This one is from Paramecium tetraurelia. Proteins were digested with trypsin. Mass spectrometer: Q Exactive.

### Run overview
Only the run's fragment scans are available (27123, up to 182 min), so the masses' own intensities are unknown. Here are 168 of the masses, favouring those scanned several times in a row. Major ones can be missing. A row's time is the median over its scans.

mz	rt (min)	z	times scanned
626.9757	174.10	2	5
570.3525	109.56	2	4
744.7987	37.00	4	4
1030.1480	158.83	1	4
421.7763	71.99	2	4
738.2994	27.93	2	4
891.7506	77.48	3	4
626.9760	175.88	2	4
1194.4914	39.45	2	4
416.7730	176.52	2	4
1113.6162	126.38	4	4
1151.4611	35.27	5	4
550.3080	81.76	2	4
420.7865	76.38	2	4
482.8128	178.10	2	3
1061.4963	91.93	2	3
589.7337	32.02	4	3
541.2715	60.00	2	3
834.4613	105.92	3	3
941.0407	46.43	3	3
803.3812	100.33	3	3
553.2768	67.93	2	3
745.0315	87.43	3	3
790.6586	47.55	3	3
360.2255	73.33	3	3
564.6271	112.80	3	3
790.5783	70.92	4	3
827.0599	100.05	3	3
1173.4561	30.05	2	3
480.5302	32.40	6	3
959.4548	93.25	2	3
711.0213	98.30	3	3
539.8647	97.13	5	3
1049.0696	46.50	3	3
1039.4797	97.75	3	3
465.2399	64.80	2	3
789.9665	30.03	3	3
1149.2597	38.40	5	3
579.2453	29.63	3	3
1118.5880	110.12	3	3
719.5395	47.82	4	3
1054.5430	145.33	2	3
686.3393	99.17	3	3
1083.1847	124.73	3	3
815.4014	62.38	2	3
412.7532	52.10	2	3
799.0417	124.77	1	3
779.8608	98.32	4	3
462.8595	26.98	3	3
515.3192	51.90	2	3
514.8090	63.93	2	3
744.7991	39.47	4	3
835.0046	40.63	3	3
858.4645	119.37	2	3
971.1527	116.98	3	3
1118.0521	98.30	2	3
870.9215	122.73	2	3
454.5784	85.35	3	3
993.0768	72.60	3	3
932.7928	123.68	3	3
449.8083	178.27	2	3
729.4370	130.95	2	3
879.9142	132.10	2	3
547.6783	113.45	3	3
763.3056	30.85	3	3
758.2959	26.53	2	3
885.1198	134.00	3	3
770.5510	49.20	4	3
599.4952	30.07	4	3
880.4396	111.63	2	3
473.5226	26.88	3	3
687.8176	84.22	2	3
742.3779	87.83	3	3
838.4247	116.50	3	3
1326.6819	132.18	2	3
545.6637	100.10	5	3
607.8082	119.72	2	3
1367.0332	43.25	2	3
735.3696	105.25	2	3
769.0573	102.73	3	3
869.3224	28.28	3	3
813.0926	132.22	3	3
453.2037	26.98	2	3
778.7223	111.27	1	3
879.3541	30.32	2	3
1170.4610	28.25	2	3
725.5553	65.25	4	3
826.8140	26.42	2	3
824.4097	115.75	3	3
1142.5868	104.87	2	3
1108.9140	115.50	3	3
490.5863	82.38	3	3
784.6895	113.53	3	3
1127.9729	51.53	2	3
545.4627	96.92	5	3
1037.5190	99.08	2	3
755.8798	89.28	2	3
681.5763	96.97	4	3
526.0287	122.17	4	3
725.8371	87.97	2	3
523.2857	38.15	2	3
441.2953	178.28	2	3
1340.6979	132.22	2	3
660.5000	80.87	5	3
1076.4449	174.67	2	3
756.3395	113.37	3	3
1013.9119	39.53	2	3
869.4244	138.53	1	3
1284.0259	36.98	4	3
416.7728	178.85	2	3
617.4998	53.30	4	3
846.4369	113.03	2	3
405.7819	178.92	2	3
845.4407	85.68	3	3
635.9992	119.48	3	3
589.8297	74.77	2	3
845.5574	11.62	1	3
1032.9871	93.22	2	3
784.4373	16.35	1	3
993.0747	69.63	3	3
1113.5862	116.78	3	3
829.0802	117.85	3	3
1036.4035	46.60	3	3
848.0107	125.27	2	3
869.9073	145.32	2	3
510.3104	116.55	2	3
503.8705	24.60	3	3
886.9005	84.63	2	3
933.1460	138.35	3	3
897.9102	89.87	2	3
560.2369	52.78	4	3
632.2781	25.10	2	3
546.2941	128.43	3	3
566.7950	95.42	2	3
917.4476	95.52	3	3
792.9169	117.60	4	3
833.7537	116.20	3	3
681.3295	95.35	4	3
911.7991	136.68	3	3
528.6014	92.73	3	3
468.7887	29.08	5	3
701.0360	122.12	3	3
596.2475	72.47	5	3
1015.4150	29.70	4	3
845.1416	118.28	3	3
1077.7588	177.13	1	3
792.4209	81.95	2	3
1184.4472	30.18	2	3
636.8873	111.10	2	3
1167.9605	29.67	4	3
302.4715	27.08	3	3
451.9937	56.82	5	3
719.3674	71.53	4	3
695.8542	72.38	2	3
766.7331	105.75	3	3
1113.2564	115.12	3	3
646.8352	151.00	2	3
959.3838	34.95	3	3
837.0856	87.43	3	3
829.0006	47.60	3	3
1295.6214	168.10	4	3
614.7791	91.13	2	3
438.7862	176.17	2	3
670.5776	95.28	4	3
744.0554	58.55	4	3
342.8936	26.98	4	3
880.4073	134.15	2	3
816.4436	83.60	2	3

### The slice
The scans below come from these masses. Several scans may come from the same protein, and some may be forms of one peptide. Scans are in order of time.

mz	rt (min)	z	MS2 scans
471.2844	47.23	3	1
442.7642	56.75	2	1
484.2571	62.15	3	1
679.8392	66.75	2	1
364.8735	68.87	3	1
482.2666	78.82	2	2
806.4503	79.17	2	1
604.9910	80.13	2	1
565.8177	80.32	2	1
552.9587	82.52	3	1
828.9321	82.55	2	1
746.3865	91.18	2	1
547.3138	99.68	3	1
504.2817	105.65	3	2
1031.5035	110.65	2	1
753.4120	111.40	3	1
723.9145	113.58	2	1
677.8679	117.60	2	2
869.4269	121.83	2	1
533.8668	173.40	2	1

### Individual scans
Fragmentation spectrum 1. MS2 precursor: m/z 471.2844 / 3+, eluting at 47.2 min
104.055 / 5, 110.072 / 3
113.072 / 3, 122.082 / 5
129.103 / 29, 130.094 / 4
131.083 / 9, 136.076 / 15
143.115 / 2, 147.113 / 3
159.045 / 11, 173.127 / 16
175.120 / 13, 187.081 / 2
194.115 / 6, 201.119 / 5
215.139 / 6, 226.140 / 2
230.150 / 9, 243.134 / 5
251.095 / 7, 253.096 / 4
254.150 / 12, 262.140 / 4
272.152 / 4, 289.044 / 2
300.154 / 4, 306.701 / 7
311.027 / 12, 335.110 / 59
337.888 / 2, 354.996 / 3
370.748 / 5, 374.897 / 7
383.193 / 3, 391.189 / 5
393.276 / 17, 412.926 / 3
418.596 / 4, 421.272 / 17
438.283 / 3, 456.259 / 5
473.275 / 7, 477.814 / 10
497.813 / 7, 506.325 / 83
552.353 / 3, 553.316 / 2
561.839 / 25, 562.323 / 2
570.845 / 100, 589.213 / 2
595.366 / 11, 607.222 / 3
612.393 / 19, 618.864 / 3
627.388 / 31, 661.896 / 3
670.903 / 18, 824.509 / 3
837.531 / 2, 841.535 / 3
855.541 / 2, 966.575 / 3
Assignment: ASIEGITKPAIRR (0.99)
Peaks accounted for: 570.845 -> y10^2, 506.325 -> y9^2, 627.388 -> y11^2, 561.839 -> y10-H2O^2, 612.393 -> y5, 670.903 -> y12^2, 421.272 -> y7^2, 175.120 -> y1, 254.150 -> b3-H2O, 595.366 -> y5-NH3, 477.814 -> y8^2, 131.083 -> a2, 230.150 -> TK internal, 306.701 -> y5^2, 497.813 -> y9-NH3^2, 215.139 -> IT internal, 370.748 -> y6^2, 243.134 -> IE internal, 300.154 -> IEG internal, 418.596 -> y11^3, 438.283 -> PAIR internal, 841.535 -> y7, 383.193 -> b4-H2O, 661.896 -> y12-H2O^2, 824.509 -> y7-NH3

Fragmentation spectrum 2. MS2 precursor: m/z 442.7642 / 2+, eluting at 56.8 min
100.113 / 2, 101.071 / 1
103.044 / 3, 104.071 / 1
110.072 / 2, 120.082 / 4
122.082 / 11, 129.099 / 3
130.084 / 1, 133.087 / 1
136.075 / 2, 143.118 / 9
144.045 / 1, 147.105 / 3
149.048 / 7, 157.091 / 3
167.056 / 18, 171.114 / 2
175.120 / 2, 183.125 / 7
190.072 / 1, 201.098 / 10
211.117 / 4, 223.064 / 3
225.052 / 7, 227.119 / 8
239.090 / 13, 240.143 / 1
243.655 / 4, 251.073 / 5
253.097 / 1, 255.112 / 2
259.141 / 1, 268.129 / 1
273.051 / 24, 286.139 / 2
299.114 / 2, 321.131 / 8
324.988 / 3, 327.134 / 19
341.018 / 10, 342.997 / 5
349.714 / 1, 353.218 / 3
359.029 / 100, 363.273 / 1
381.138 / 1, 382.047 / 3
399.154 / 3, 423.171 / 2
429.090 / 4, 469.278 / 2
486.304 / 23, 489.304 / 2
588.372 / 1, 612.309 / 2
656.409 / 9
Assignment: EVGIPITR (0.90)
Peaks accounted for: 486.304 -> y4, 656.409 -> y6, 243.655 -> y4^2, 175.120 -> y1, 286.139 -> b3, 469.278 -> y4-NH3, 268.129 -> b3-H2O, 259.141 -> y2-NH3

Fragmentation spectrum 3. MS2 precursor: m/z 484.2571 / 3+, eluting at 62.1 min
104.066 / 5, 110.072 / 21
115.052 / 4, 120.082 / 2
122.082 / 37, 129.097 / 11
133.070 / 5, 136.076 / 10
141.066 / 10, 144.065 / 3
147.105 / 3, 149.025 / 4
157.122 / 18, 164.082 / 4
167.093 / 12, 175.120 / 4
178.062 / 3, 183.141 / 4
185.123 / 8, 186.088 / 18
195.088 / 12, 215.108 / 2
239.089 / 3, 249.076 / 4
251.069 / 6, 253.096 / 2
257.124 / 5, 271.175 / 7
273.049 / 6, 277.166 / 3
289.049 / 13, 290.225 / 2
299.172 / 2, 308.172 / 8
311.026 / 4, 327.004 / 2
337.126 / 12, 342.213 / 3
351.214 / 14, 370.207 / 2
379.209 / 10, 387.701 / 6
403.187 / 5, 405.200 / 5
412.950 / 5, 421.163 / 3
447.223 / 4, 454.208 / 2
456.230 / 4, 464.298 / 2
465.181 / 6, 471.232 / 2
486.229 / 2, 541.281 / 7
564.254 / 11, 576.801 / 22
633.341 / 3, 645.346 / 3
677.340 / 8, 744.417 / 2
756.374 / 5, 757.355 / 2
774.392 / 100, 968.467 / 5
Assignment: GGAIALGHPLGCTGAR (0.99)
Peaks accounted for: 774.392 -> y8, 576.801 -> y12^2, 110.072 -> H immonium, 186.088 -> b3, 167.093 -> GH-CO internal, 195.088 -> GH internal, 564.254 -> y6, 379.209 -> ALGH internal, 677.340 -> y7, 308.172 -> LGH internal, 541.281 -> y11^2, 271.175 -> a4, 387.701 -> y8^2, 756.374 -> y8-H2O, 968.467 -> y10, 456.230 -> y9^2, 175.120 -> y1, 447.223 -> y9-H2O^2, 115.052 -> b2, 633.341 -> y13^2, 342.213 -> a5, 299.172 -> b4, 370.207 -> b5, 757.355 -> y8-NH3

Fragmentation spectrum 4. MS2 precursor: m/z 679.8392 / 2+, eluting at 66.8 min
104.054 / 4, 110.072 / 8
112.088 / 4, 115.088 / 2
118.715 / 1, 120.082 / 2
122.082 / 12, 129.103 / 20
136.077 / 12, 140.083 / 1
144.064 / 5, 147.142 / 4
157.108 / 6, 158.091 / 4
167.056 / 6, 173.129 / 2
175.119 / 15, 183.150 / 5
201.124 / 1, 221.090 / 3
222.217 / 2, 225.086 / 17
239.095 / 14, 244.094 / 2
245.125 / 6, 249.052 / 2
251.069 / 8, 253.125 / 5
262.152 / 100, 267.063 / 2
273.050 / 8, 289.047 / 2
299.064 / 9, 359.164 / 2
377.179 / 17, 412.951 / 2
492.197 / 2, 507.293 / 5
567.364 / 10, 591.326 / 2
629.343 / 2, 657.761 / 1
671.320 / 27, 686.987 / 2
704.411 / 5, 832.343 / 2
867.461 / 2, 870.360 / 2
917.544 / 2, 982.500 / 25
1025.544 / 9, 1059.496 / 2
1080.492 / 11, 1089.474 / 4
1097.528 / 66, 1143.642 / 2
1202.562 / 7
Assignment: RISSFLYDDSR (0.99)
Peaks accounted for: 262.152 -> y2, 1097.528 -> b9, 671.320 -> precursor-NH3^2, 982.500 -> b8, 377.179 -> y3, 175.119 -> y1, 136.077 -> Y immonium, 1080.492 -> b9-NH3, 1202.562 -> y10, 157.108 -> y1-H2O, 245.125 -> y2-NH3, 704.411 -> b6, 112.088 -> R-NH3 immonium, 158.091 -> y1-NH3, 591.326 -> b5, 120.082 -> F immonium, 173.129 -> IS-CO internal, 359.164 -> y3-H2O, 201.124 -> IS internal

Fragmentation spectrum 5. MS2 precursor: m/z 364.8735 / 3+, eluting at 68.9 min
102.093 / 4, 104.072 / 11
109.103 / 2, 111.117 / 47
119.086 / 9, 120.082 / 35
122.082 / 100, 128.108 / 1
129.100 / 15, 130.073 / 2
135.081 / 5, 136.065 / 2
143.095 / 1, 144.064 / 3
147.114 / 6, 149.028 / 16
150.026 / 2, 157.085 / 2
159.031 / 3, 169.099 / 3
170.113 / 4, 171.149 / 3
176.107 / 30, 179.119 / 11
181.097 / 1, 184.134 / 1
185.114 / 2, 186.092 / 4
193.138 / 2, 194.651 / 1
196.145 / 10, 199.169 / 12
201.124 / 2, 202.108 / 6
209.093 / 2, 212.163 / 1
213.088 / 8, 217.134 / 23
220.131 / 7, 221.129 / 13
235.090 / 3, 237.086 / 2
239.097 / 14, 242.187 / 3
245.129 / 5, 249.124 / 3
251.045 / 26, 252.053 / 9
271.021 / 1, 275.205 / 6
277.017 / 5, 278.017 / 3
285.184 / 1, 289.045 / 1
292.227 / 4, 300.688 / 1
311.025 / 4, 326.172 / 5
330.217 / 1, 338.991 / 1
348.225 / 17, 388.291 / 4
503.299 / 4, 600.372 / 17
Assignment: FTPFPDIKK (0.35); alternatively anything else (0.65)
Peaks accounted for: 120.082 -> F immonium, 600.372 -> y5, 221.129 -> a2, 275.205 -> y2, 147.114 -> y1, 388.291 -> y3, 249.124 -> b2, 300.688 -> y5^2, 194.651 -> y3^2

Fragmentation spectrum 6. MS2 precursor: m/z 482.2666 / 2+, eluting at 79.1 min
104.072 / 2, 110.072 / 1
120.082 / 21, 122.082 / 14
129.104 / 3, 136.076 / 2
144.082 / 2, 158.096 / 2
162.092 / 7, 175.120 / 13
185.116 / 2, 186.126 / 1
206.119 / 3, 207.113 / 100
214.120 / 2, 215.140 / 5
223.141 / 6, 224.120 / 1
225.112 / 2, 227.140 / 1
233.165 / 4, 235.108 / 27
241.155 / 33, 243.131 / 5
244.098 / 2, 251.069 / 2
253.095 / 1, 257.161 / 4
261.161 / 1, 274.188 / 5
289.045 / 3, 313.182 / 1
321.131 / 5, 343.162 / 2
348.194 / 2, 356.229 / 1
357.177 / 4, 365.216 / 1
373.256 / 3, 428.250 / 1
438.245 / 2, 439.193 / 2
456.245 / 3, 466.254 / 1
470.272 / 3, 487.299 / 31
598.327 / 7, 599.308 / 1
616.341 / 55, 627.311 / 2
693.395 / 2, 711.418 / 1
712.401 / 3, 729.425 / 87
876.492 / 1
Assignment: SFLENVVR (0.99)
Peaks accounted for: 207.113 -> a2, 729.425 -> y6, 616.341 -> y5, 487.299 -> y4, 235.108 -> b2, 120.082 -> F immonium, 175.120 -> y1, 598.327 -> y5-H2O, 274.188 -> y2, 257.161 -> y2-NH3, 233.165 -> FL-CO internal, 357.177 -> LEN internal, 373.256 -> y3, 470.272 -> y4-NH3, 456.245 -> LENV internal, 712.401 -> y6-NH3, 343.162 -> ENV internal, 348.194 -> b3, 214.120 -> NV internal, 599.308 -> y5-NH3, 876.492 -> y7, 711.418 -> y6-H2O, 186.126 -> NV-CO internal, 261.161 -> FL internal, 356.229 -> y3-NH3, 365.216 -> y6^2

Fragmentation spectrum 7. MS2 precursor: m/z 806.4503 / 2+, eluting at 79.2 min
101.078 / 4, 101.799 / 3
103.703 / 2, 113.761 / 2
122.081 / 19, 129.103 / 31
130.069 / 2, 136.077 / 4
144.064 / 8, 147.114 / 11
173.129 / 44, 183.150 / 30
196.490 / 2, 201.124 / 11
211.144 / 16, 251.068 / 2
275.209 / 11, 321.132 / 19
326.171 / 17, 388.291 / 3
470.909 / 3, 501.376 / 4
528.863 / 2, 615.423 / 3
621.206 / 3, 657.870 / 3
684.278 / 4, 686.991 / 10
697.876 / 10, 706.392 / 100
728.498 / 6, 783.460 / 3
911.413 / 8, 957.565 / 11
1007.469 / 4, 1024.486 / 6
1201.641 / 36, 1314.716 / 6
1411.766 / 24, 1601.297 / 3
Assignment: TVPLDENDINLLKK (0.99)
Peaks accounted for: 706.392 -> y12^2, 173.129 -> a2, 1201.641 -> y10, 129.103 -> y1-H2O, 183.150 -> PL-CO internal, 1411.766 -> y12, 326.171 -> PLD internal, 211.144 -> PL internal, 201.124 -> b2, 275.209 -> y2, 957.565 -> y8, 147.114 -> y1, 697.876 -> y12-NH3^2, 728.498 -> y6, 1314.716 -> y11, 501.376 -> y4, 684.278 -> PLDEND internal, 657.870 -> y11^2, 615.423 -> y5, 388.291 -> y3

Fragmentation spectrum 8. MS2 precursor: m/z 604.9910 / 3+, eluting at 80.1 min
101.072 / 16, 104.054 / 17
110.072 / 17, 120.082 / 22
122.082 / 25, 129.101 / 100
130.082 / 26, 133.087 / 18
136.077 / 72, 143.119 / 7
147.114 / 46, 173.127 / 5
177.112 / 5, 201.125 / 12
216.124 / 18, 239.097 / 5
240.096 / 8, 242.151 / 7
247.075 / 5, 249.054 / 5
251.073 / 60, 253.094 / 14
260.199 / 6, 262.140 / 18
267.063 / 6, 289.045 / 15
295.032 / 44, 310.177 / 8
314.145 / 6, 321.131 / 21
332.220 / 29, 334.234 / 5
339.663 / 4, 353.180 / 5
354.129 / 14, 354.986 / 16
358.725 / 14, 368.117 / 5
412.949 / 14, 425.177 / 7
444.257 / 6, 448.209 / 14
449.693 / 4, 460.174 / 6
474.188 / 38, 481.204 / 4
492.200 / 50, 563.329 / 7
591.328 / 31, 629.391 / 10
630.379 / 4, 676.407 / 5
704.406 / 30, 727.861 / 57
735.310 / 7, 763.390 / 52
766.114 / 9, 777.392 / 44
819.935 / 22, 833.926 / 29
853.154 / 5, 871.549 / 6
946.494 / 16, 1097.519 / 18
Against scan 4, the neutral mass is about 454.29 Da heavier. The peaks in common include scan 4's b5, b6 and b9.
Assignment: RISSFLYDDSRNVLK (0.99)
Peaks accounted for: 129.101 -> y1-H2O, 136.077 -> Y immonium, 727.861 -> b12^2, 763.390 -> y13-H2O^2, 147.114 -> y1, 777.392 -> b13^2, 591.328 -> b5, 704.406 -> b6, 833.926 -> b14^2, 120.082 -> F immonium, 819.935 -> y14-H2O^2, 1097.519 -> b9, 946.494 -> y8, 358.725 -> y6^2, 563.329 -> a5, 444.257 -> b4, 260.199 -> y2

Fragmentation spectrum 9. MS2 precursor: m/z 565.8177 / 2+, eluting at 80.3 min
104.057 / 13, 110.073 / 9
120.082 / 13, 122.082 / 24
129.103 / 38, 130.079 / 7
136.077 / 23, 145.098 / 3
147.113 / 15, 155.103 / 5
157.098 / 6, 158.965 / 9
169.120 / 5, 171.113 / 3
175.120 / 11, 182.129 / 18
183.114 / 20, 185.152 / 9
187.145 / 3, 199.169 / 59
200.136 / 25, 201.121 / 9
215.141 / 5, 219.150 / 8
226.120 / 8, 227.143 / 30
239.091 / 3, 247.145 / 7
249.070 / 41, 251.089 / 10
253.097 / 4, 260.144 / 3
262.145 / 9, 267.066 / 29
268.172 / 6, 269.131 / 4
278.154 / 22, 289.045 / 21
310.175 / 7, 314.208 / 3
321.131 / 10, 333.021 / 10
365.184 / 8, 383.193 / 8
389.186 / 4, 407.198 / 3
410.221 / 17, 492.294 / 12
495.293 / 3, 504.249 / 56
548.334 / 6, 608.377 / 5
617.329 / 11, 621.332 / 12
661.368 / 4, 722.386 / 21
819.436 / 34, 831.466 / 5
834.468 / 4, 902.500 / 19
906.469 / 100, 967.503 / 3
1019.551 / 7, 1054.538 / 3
Assignment: QVATLLPEMK with an M+1 precursor (0.99)
Peaks accounted for: 504.249 -> y4, 129.103 -> y1-H2O, 200.136 -> a2, 278.154 -> y2, 902.500 -> y8, 147.113 -> y1, 617.329 -> y5, 383.193 -> b4-NH3, 831.466 -> y7, 608.377 -> b6-H2O, 834.468 -> b8-H2O, 389.186 -> y3-H2O, 495.293 -> b5-H2O, 407.198 -> y3, 260.144 -> y2-H2O

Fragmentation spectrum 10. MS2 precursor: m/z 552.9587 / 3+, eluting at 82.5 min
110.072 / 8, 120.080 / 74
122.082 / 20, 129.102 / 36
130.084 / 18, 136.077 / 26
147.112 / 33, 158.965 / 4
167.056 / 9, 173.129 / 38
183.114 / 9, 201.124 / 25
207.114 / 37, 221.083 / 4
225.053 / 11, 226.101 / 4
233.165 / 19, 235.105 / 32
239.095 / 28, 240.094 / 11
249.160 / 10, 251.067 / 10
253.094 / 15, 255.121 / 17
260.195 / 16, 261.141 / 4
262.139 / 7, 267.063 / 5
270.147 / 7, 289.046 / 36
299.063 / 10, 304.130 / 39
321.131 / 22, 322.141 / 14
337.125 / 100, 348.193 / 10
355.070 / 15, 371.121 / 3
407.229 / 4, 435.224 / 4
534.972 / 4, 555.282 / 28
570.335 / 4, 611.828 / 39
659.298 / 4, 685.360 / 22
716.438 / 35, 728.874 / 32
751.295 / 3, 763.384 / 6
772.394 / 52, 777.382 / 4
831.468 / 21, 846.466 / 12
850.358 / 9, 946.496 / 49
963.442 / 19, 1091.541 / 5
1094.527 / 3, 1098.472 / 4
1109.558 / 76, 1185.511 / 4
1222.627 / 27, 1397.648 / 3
Against scan 8, this peptide measures about 156.10 Da lighter. Shared peaks include that scan's y1, y2 and y8. Shifted by that mass: that scan's b5 to 435.224 (b4 here).
Assignment: ISSFLYDDSRNVLK (0.99)
Peaks accounted for: 1109.558 -> y9, 120.080 -> F immonium, 772.394 -> y13^2, 946.496 -> y8, 304.130 -> SSF-H2O internal, 611.828 -> y10^2, 173.129 -> a2, 207.114 -> SF-CO internal, 129.102 -> y1-H2O, 716.438 -> y6, 147.112 -> y1, 728.874 -> y12^2, 235.105 -> SF internal, 555.282 -> y9^2, 1222.627 -> y10, 136.077 -> Y immonium, 201.124 -> b2, 685.360 -> y11^2, 831.468 -> y7, 130.084 -> y1-NH3, 260.195 -> y2, 322.141 -> SSF internal, 348.193 -> SFL internal, 183.114 -> b2-H2O, 270.147 -> b3-H2O, 763.384 -> y13-H2O^2, 1091.541 -> y9-H2O, 407.229 -> y7-H2O^2, 435.224 -> b4, 1397.648 -> b12

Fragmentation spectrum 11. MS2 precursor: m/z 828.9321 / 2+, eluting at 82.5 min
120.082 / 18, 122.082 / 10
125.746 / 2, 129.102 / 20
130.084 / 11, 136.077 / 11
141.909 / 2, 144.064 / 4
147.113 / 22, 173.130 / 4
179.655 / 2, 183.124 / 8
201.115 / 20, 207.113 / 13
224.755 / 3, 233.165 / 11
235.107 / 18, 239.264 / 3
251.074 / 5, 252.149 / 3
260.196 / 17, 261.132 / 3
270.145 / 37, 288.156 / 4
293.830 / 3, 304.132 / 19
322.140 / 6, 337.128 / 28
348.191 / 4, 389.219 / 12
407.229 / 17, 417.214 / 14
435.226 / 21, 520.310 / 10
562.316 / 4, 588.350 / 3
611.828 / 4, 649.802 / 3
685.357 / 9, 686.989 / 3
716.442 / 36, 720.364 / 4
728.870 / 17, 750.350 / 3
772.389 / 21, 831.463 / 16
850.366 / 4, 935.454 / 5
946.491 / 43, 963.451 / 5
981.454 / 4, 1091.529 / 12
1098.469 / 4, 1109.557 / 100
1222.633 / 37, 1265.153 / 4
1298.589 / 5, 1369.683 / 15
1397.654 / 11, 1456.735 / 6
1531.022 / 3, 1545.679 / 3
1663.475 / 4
The same neutral mass as scan 10, at another charge and at about the same time. Shared peaks include that scan's y7, y8, y9, y10, y10^2, y11^2, y12^2 and y13^2.
Assignment: ISSFLYDDSRNVLK (0.99)
Peaks accounted for: 1109.557 -> y9, 946.491 -> y8, 1222.633 -> y10, 270.145 -> b3-H2O, 716.442 -> y6, 147.113 -> y1, 772.389 -> y13^2, 435.226 -> b4, 129.102 -> y1-H2O, 120.082 -> F immonium, 235.107 -> SF internal, 728.870 -> y12^2, 260.196 -> y2, 407.229 -> y7-H2O^2, 831.463 -> y7, 417.214 -> b4-H2O, 207.113 -> SF-CO internal, 1091.529 -> y9-H2O, 130.084 -> y1-NH3, 136.077 -> Y immonium, 1397.654 -> b12, 685.357 -> y11^2, 322.140 -> SSF internal, 1456.735 -> y12, 1298.589 -> b11, 348.191 -> SFL internal, 173.130 -> a2, 288.156 -> b3, 611.828 -> y10^2, 720.364 -> y12-NH3^2, 649.802 -> b11^2

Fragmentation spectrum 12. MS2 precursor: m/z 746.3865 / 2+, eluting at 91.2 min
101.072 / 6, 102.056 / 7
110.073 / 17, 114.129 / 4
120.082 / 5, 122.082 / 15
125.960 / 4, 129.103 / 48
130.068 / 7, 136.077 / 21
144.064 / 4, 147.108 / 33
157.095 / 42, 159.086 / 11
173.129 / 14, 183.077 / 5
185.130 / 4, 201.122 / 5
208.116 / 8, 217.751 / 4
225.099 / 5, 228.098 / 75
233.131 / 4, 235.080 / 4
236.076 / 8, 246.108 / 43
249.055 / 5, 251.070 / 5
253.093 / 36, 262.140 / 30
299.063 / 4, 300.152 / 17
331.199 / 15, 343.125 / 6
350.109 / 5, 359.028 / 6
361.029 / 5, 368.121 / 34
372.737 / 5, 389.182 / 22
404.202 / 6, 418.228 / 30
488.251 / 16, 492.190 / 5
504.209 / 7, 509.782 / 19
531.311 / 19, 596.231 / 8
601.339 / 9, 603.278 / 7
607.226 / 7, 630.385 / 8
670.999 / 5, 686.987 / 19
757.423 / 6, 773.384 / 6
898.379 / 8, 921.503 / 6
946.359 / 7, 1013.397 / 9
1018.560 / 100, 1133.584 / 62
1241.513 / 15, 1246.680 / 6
Assignment: SSAIDPYQVLGVDK (0.99)
Peaks accounted for: 1018.560 -> y9, 228.098 -> b3-H2O, 1133.584 -> y10, 129.103 -> y1-H2O, 246.108 -> b3, 262.140 -> y2, 418.228 -> y4, 389.182 -> PYQ internal, 136.077 -> Y immonium, 509.782 -> y9^2, 531.311 -> y5, 488.251 -> PYQV internal, 601.339 -> PYQVL internal, 630.385 -> y6, 504.209 -> DPYQ internal, 921.503 -> y8, 101.072 -> Q immonium, 1246.680 -> y11, 185.130 -> AI internal

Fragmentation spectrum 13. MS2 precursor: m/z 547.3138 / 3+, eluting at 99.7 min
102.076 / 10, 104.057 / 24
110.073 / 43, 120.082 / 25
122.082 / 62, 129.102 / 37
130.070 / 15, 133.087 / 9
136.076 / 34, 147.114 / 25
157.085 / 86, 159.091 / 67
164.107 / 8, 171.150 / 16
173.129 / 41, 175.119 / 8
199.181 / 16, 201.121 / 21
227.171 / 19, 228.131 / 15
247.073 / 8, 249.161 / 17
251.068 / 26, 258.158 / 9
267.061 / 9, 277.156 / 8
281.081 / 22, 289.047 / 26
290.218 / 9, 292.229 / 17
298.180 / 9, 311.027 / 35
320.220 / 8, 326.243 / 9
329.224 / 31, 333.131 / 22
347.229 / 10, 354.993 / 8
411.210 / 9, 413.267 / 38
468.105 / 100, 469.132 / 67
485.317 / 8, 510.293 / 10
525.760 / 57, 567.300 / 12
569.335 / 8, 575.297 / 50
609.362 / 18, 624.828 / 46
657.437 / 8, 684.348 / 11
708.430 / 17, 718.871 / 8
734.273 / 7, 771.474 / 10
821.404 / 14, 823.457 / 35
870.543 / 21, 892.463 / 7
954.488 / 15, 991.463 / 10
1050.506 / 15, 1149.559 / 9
Assignment: RKTVTVMDVVYSLK with an M+1 precursor (0.90)
Peaks accounted for: 129.102 -> y1-H2O, 823.457 -> y7, 136.076 -> Y immonium, 147.114 -> y1, 609.362 -> y5, 708.430 -> y6, 510.293 -> y4, 347.229 -> y3, 485.317 -> b4

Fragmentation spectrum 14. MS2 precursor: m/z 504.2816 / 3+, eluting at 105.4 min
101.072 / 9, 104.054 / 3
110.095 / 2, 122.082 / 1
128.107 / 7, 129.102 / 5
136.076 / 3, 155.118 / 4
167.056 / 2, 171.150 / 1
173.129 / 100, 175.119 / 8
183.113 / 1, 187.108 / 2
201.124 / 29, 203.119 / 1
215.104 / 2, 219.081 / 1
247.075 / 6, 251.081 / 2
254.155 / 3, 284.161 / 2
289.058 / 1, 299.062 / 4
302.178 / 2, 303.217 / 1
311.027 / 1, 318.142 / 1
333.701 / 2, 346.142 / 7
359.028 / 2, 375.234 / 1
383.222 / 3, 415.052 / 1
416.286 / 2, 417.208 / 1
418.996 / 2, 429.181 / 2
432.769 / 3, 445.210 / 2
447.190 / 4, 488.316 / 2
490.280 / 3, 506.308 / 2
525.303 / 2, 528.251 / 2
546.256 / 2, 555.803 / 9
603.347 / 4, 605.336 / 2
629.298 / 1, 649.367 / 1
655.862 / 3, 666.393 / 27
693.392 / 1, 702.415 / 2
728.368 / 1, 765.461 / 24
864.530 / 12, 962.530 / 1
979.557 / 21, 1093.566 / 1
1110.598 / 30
Assignment: TVTVMDVVYSLKR (0.99)
Peaks accounted for: 173.129 -> a2, 1110.598 -> y9, 201.124 -> b2, 666.393 -> y5, 765.461 -> y6, 979.557 -> y8, 864.530 -> y7, 555.803 -> y9^2, 175.119 -> y1, 346.142 -> VMD internal, 247.075 -> MD internal, 447.190 -> TVMD internal, 104.054 -> M immonium, 136.076 -> Y immonium, 432.769 -> y7^2, 655.862 -> y11^2, 490.280 -> y8^2, 605.336 -> y10^2, 333.701 -> y5^2, 284.161 -> b3-H2O, 445.210 -> VMDV internal, 187.108 -> DV-CO internal, 215.104 -> DV internal, 183.113 -> b2-H2O, 728.368 -> b7-H2O, 629.298 -> b6-H2O, 303.217 -> y2, 649.367 -> y5-NH3, 962.530 -> y8-NH3, 1093.566 -> y9-NH3, 219.081 -> MD-CO internal
Probably mixed in: VPTINVSVVDLTVR [z=3] - 375.234 -> y3, 488.316 -> y4, 525.303 -> b5, 603.347 -> y5, 702.415 -> y6

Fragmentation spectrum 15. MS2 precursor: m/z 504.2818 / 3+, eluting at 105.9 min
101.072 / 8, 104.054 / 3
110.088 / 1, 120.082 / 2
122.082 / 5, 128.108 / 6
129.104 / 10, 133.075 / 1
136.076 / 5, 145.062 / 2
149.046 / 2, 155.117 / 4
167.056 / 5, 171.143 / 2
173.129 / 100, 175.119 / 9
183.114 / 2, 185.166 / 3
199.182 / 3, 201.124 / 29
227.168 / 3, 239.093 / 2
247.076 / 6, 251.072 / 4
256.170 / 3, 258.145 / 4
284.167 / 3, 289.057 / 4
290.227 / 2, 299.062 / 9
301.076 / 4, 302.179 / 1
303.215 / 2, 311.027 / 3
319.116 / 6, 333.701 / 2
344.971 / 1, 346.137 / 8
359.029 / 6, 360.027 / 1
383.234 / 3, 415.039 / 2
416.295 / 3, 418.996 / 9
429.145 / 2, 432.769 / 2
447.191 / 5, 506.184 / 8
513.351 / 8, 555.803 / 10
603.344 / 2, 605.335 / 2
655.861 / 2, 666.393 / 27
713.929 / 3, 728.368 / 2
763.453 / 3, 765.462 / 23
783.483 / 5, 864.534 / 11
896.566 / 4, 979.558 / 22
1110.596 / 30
Same precursor as scan 14. Shared peaks include scan 14's y6, y7, y7^2, y8, y9, y9^2, y10^2 and y11^2.
Assignment: TVTVMDVVYSLKR (0.99)
Peaks accounted for: 173.129 -> a2, 1110.596 -> y9, 201.124 -> b2, 666.393 -> y5, 765.462 -> y6, 979.558 -> y8, 864.534 -> y7, 555.803 -> y9^2, 175.119 -> y1, 247.076 -> MD internal, 136.076 -> Y immonium, 447.191 -> TVMD internal, 416.295 -> y3, 383.234 -> y6^2, 104.054 -> M immonium, 303.215 -> y2, 728.368 -> b7-H2O, 655.861 -> y11^2, 432.769 -> y7^2, 605.335 -> y10^2, 333.701 -> y5^2, 183.114 -> b2-H2O

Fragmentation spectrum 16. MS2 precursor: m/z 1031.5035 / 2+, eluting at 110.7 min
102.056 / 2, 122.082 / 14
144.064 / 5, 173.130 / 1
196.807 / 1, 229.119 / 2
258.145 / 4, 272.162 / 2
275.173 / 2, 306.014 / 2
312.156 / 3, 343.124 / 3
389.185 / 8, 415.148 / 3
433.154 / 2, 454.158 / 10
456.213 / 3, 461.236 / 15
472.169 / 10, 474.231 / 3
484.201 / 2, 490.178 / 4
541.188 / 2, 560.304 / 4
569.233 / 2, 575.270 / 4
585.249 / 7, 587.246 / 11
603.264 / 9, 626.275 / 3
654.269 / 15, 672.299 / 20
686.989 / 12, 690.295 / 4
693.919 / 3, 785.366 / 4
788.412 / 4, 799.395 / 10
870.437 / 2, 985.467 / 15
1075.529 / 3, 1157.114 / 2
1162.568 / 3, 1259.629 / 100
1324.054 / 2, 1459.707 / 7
Assignment: ESDTGLSIPSTWDLVADQK (0.99)
Peaks accounted for: 1259.629 -> y11, 461.236 -> y4, 587.246 -> PSTWD internal, 472.169 -> b5-H2O, 603.264 -> b6, 585.249 -> b6-H2O, 560.304 -> y5, 575.270 -> a6, 785.366 -> b8-H2O, 490.178 -> b5, 258.145 -> y2-NH3, 788.412 -> y7, 690.295 -> b7, 1162.568 -> y10, 415.148 -> b4-H2O, 1075.529 -> y9, 275.173 -> y2, 272.162 -> TGL internal, 433.154 -> b4, 102.056 -> a1, 229.119 -> DL internal

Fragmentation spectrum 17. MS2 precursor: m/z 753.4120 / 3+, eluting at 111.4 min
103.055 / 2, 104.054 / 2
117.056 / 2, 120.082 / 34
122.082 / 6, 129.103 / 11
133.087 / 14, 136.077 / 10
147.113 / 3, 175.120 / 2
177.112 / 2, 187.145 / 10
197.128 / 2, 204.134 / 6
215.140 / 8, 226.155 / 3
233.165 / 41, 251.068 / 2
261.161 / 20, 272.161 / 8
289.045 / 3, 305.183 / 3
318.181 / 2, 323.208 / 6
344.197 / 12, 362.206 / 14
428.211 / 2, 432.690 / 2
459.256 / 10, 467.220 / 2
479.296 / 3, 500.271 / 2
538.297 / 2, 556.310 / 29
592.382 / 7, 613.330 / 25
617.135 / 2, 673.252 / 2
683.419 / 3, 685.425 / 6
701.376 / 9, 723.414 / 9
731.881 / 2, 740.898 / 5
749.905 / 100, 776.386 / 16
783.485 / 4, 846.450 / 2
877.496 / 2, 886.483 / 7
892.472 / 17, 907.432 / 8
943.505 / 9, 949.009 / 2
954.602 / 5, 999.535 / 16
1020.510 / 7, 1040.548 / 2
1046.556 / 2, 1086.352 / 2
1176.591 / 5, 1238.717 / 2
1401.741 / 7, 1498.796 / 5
Assignment: FITLGIDPPKGVLMYGPPGTGK (0.99)
Peaks accounted for: 749.905 -> y15^2, 233.165 -> a2, 120.082 -> F immonium, 556.310 -> y6, 613.330 -> y7, 261.161 -> b2, 892.472 -> y18^2, 999.535 -> y20^2, 776.386 -> y8, 362.206 -> b3, 344.197 -> b3-H2O, 129.103 -> y1-H2O, 187.145 -> IT-CO internal, 136.077 -> Y immonium, 459.256 -> y5, 701.376 -> y14^2, 907.432 -> y9, 272.161 -> TLG internal, 215.140 -> IT internal, 1401.741 -> y14, 592.382 -> PPKGVL internal, 1020.510 -> y10, 204.134 -> y2, 323.208 -> PPK internal, 1498.796 -> y15, 1176.591 -> y12, 740.898 -> y15-H2O^2, 147.113 -> y1, 305.183 -> y3, 226.155 -> PK internal, 479.296 -> PPKGV internal, 1238.717 -> b12, 949.009 -> b18^2, 538.297 -> y6-H2O, 197.128 -> IT-H2O internal, 104.054 -> M immonium

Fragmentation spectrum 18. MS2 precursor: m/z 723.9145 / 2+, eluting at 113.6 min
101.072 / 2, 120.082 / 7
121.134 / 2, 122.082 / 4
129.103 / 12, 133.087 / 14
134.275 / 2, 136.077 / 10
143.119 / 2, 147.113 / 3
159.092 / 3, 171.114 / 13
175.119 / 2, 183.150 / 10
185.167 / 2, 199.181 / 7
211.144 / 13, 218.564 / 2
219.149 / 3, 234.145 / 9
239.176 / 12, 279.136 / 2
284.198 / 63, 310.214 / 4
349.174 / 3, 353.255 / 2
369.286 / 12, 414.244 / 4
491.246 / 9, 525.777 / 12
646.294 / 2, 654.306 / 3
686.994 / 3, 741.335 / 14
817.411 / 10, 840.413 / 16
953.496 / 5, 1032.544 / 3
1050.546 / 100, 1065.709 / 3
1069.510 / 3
Assignment: LGLIPLVSYAADSK (0.99)
Peaks accounted for: 1050.546 -> y10, 284.198 -> b3, 840.413 -> y8, 741.335 -> y7, 171.114 -> b2, 211.144 -> IP internal, 129.103 -> y1-H2O, 525.777 -> y10^2, 183.150 -> IP-CO internal, 136.077 -> Y immonium, 491.246 -> y5, 234.145 -> y2, 953.496 -> y9, 310.214 -> PLV internal, 654.306 -> y6, 147.113 -> y1, 1032.544 -> y10-H2O, 349.174 -> y3, 143.119 -> a2

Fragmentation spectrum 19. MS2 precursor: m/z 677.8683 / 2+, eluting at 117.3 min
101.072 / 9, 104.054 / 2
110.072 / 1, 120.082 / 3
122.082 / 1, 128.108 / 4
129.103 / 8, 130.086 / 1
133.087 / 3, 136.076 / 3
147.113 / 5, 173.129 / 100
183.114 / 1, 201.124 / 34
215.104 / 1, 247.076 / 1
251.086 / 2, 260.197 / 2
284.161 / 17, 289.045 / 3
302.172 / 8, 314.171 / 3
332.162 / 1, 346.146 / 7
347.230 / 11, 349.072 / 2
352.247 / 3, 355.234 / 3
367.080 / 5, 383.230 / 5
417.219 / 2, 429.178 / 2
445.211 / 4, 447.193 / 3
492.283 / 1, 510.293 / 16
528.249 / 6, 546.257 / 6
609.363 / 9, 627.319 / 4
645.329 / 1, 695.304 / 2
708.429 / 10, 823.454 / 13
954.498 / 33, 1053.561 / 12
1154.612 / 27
Relative to scan 14, this peptide measures about 156.10 Da lighter. Recurring here: scan 14's b2. Shifted by that mass: scan 14's y2 to 147.113 (y1 here), y5 to 510.293 (y4 here), y6 to 609.363 (y5 here), y7 to 708.429 (y6 here), y8 to 823.454 (y7 here).
Assignment: TVTVMDVVYSLK (0.99)
Peaks accounted for: 173.129 -> a2, 201.124 -> b2, 954.498 -> y8, 1154.612 -> y10, 284.161 -> b3-H2O, 510.293 -> y4, 823.454 -> y7, 1053.561 -> y9, 347.230 -> y3, 708.429 -> y6, 609.363 -> y5, 129.103 -> y1-H2O, 302.172 -> b3, 346.146 -> VMD internal, 383.230 -> b4-H2O, 147.113 -> y1, 445.211 -> VMDV internal, 447.193 -> TVMD internal, 136.076 -> Y immonium, 314.171 -> DVV internal, 260.197 -> y2, 104.054 -> M immonium, 183.114 -> b2-H2O, 332.162 -> TVM internal, 130.086 -> y1-NH3, 247.076 -> MD internal, 492.283 -> y4-H2O, 215.104 -> DV internal

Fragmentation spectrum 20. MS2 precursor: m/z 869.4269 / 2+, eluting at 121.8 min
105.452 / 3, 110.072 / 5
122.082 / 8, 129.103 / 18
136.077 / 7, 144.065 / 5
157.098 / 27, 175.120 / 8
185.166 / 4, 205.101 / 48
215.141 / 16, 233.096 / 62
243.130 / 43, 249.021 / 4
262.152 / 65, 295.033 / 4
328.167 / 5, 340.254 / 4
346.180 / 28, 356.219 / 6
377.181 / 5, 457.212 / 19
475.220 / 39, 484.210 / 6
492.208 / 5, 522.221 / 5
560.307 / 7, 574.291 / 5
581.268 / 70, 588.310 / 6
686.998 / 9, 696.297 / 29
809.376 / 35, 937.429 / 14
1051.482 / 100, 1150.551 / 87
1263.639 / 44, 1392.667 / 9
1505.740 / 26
Assignment: TMLEIVNQLDGFDSR (0.99)
Peaks accounted for: 1051.482 -> y9, 1150.551 -> y10, 581.268 -> y5, 262.152 -> y2, 233.096 -> b2, 205.101 -> a2, 1263.639 -> y11, 475.220 -> b4, 809.376 -> y7, 696.297 -> y6, 346.180 -> b3, 1505.740 -> y13, 457.212 -> b4-H2O, 937.429 -> y8, 1392.667 -> y12, 175.120 -> y1, 588.310 -> b5, 356.219 -> LEI internal, 328.167 -> b3-H2O, 377.181 -> y3

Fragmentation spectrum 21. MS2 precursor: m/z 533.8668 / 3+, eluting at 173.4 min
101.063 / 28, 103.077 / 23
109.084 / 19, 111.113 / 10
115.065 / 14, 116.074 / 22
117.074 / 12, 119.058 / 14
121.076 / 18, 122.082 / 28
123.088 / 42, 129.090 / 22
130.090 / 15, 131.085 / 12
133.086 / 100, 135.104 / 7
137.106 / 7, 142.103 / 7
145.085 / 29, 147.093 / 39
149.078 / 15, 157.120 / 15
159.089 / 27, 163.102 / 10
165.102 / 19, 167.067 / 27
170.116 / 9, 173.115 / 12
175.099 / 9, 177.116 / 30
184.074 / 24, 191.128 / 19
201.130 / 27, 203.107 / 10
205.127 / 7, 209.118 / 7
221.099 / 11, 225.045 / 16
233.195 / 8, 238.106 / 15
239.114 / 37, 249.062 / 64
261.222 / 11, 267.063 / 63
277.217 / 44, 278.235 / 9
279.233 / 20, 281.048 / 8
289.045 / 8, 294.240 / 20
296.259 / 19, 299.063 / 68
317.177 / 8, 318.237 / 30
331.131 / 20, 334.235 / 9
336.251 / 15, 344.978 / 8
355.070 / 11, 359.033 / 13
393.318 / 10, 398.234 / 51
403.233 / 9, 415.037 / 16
Assignment: unassigned

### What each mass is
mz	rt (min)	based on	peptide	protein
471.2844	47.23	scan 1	ASIEGITKPAIRR	Histone H4 (A0BIZ4)
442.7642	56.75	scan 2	EVGIPITR	DNA-directed RNA polymerase RpoA/D/Rpb3-type domain-containing protein (A0DID7)
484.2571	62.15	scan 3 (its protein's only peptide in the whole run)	GGAIALGHPLGCTGAR	Thiolase C-terminal domain-containing protein (A0EDQ9) (rests on one peptide)
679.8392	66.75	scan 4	RISSFLYDDSR	Histone H4 (A0BIZ4)
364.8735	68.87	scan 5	FTPFPDIKK (only a guess)	J domain-containing protein (A0BMT1), if the peptide is right
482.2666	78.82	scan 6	SFLENVVR	Histone H4 (A0BIZ4)
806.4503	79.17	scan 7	TVPLDENDINLLKK	AAA+ ATPase domain-containing protein (A0D2T0)
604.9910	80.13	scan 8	RISSFLYDDSRNVLK	Histone H4 (A0BIZ4)
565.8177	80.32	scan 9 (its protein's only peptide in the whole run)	QVATLLPEMK with an M+1 precursor	Thiolase C-terminal domain-containing protein (A0EDQ9) (rests on one peptide)
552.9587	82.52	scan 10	ISSFLYDDSRNVLK	Histone H4 (A0BIZ4)
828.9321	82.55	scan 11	ISSFLYDDSRNVLK	Histone H4 (A0BIZ4)
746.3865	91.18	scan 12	SSAIDPYQVLGVDK	J domain-containing protein (A0BMT1)
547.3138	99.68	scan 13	RKTVTVMDVVYSLK with an M+1 precursor	Histone H4 (A0BIZ4)
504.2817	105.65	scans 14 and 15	TVTVMDVVYSLKR	Histone H4 (A0BIZ4)
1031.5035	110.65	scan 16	ESDTGLSIPSTWDLVADQK	AAA+ ATPase domain-containing protein (A0D2T0)
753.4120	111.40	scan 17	FITLGIDPPKGVLMYGPPGTGK	AAA+ ATPase domain-containing protein (A0D2T0)
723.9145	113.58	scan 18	LGLIPLVSYAADSK	DNA-directed RNA polymerase RpoA/D/Rpb3-type domain-containing protein (A0DID7)
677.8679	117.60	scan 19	TVTVMDVVYSLK	Histone H4 (A0BIZ4)
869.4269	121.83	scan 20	TMLEIVNQLDGFDSR	AAA+ ATPase domain-containing protein (A0D2T0)
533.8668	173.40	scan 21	not assigned	-

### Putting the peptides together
- Scans 1, 4, 6, 8, 10, 11, 13, 14, 15 and 19: 8 peptides of Histone H4 (GSPATT00001397001, A0BIZ4). These scans cover residues 24-36, 45-67 and 78-92 of its 102 residues.
- Scans 2 and 18: 2 peptides of DNA-directed RNA polymerase RpoA/D/Rpb3-type domain-containing protein (GSPATT00017176001, A0DID7). These scans cover residues 72-85 and 149-156 of its 308 residues.
- Scans 3 and 9: 2 peptides of Thiolase C-terminal domain-containing protein (GSPATT00025770001, A0EDQ9). These scans cover residues 942-967 of its 995 residues.
- Scans 7, 16, 17 and 20: 4 peptides of AAA+ ATPase domain-containing protein (GSPATT00012855001, A0D2T0). These scans cover residues 33-46, 78-96, 212-233 and 307-321 of its 442 residues.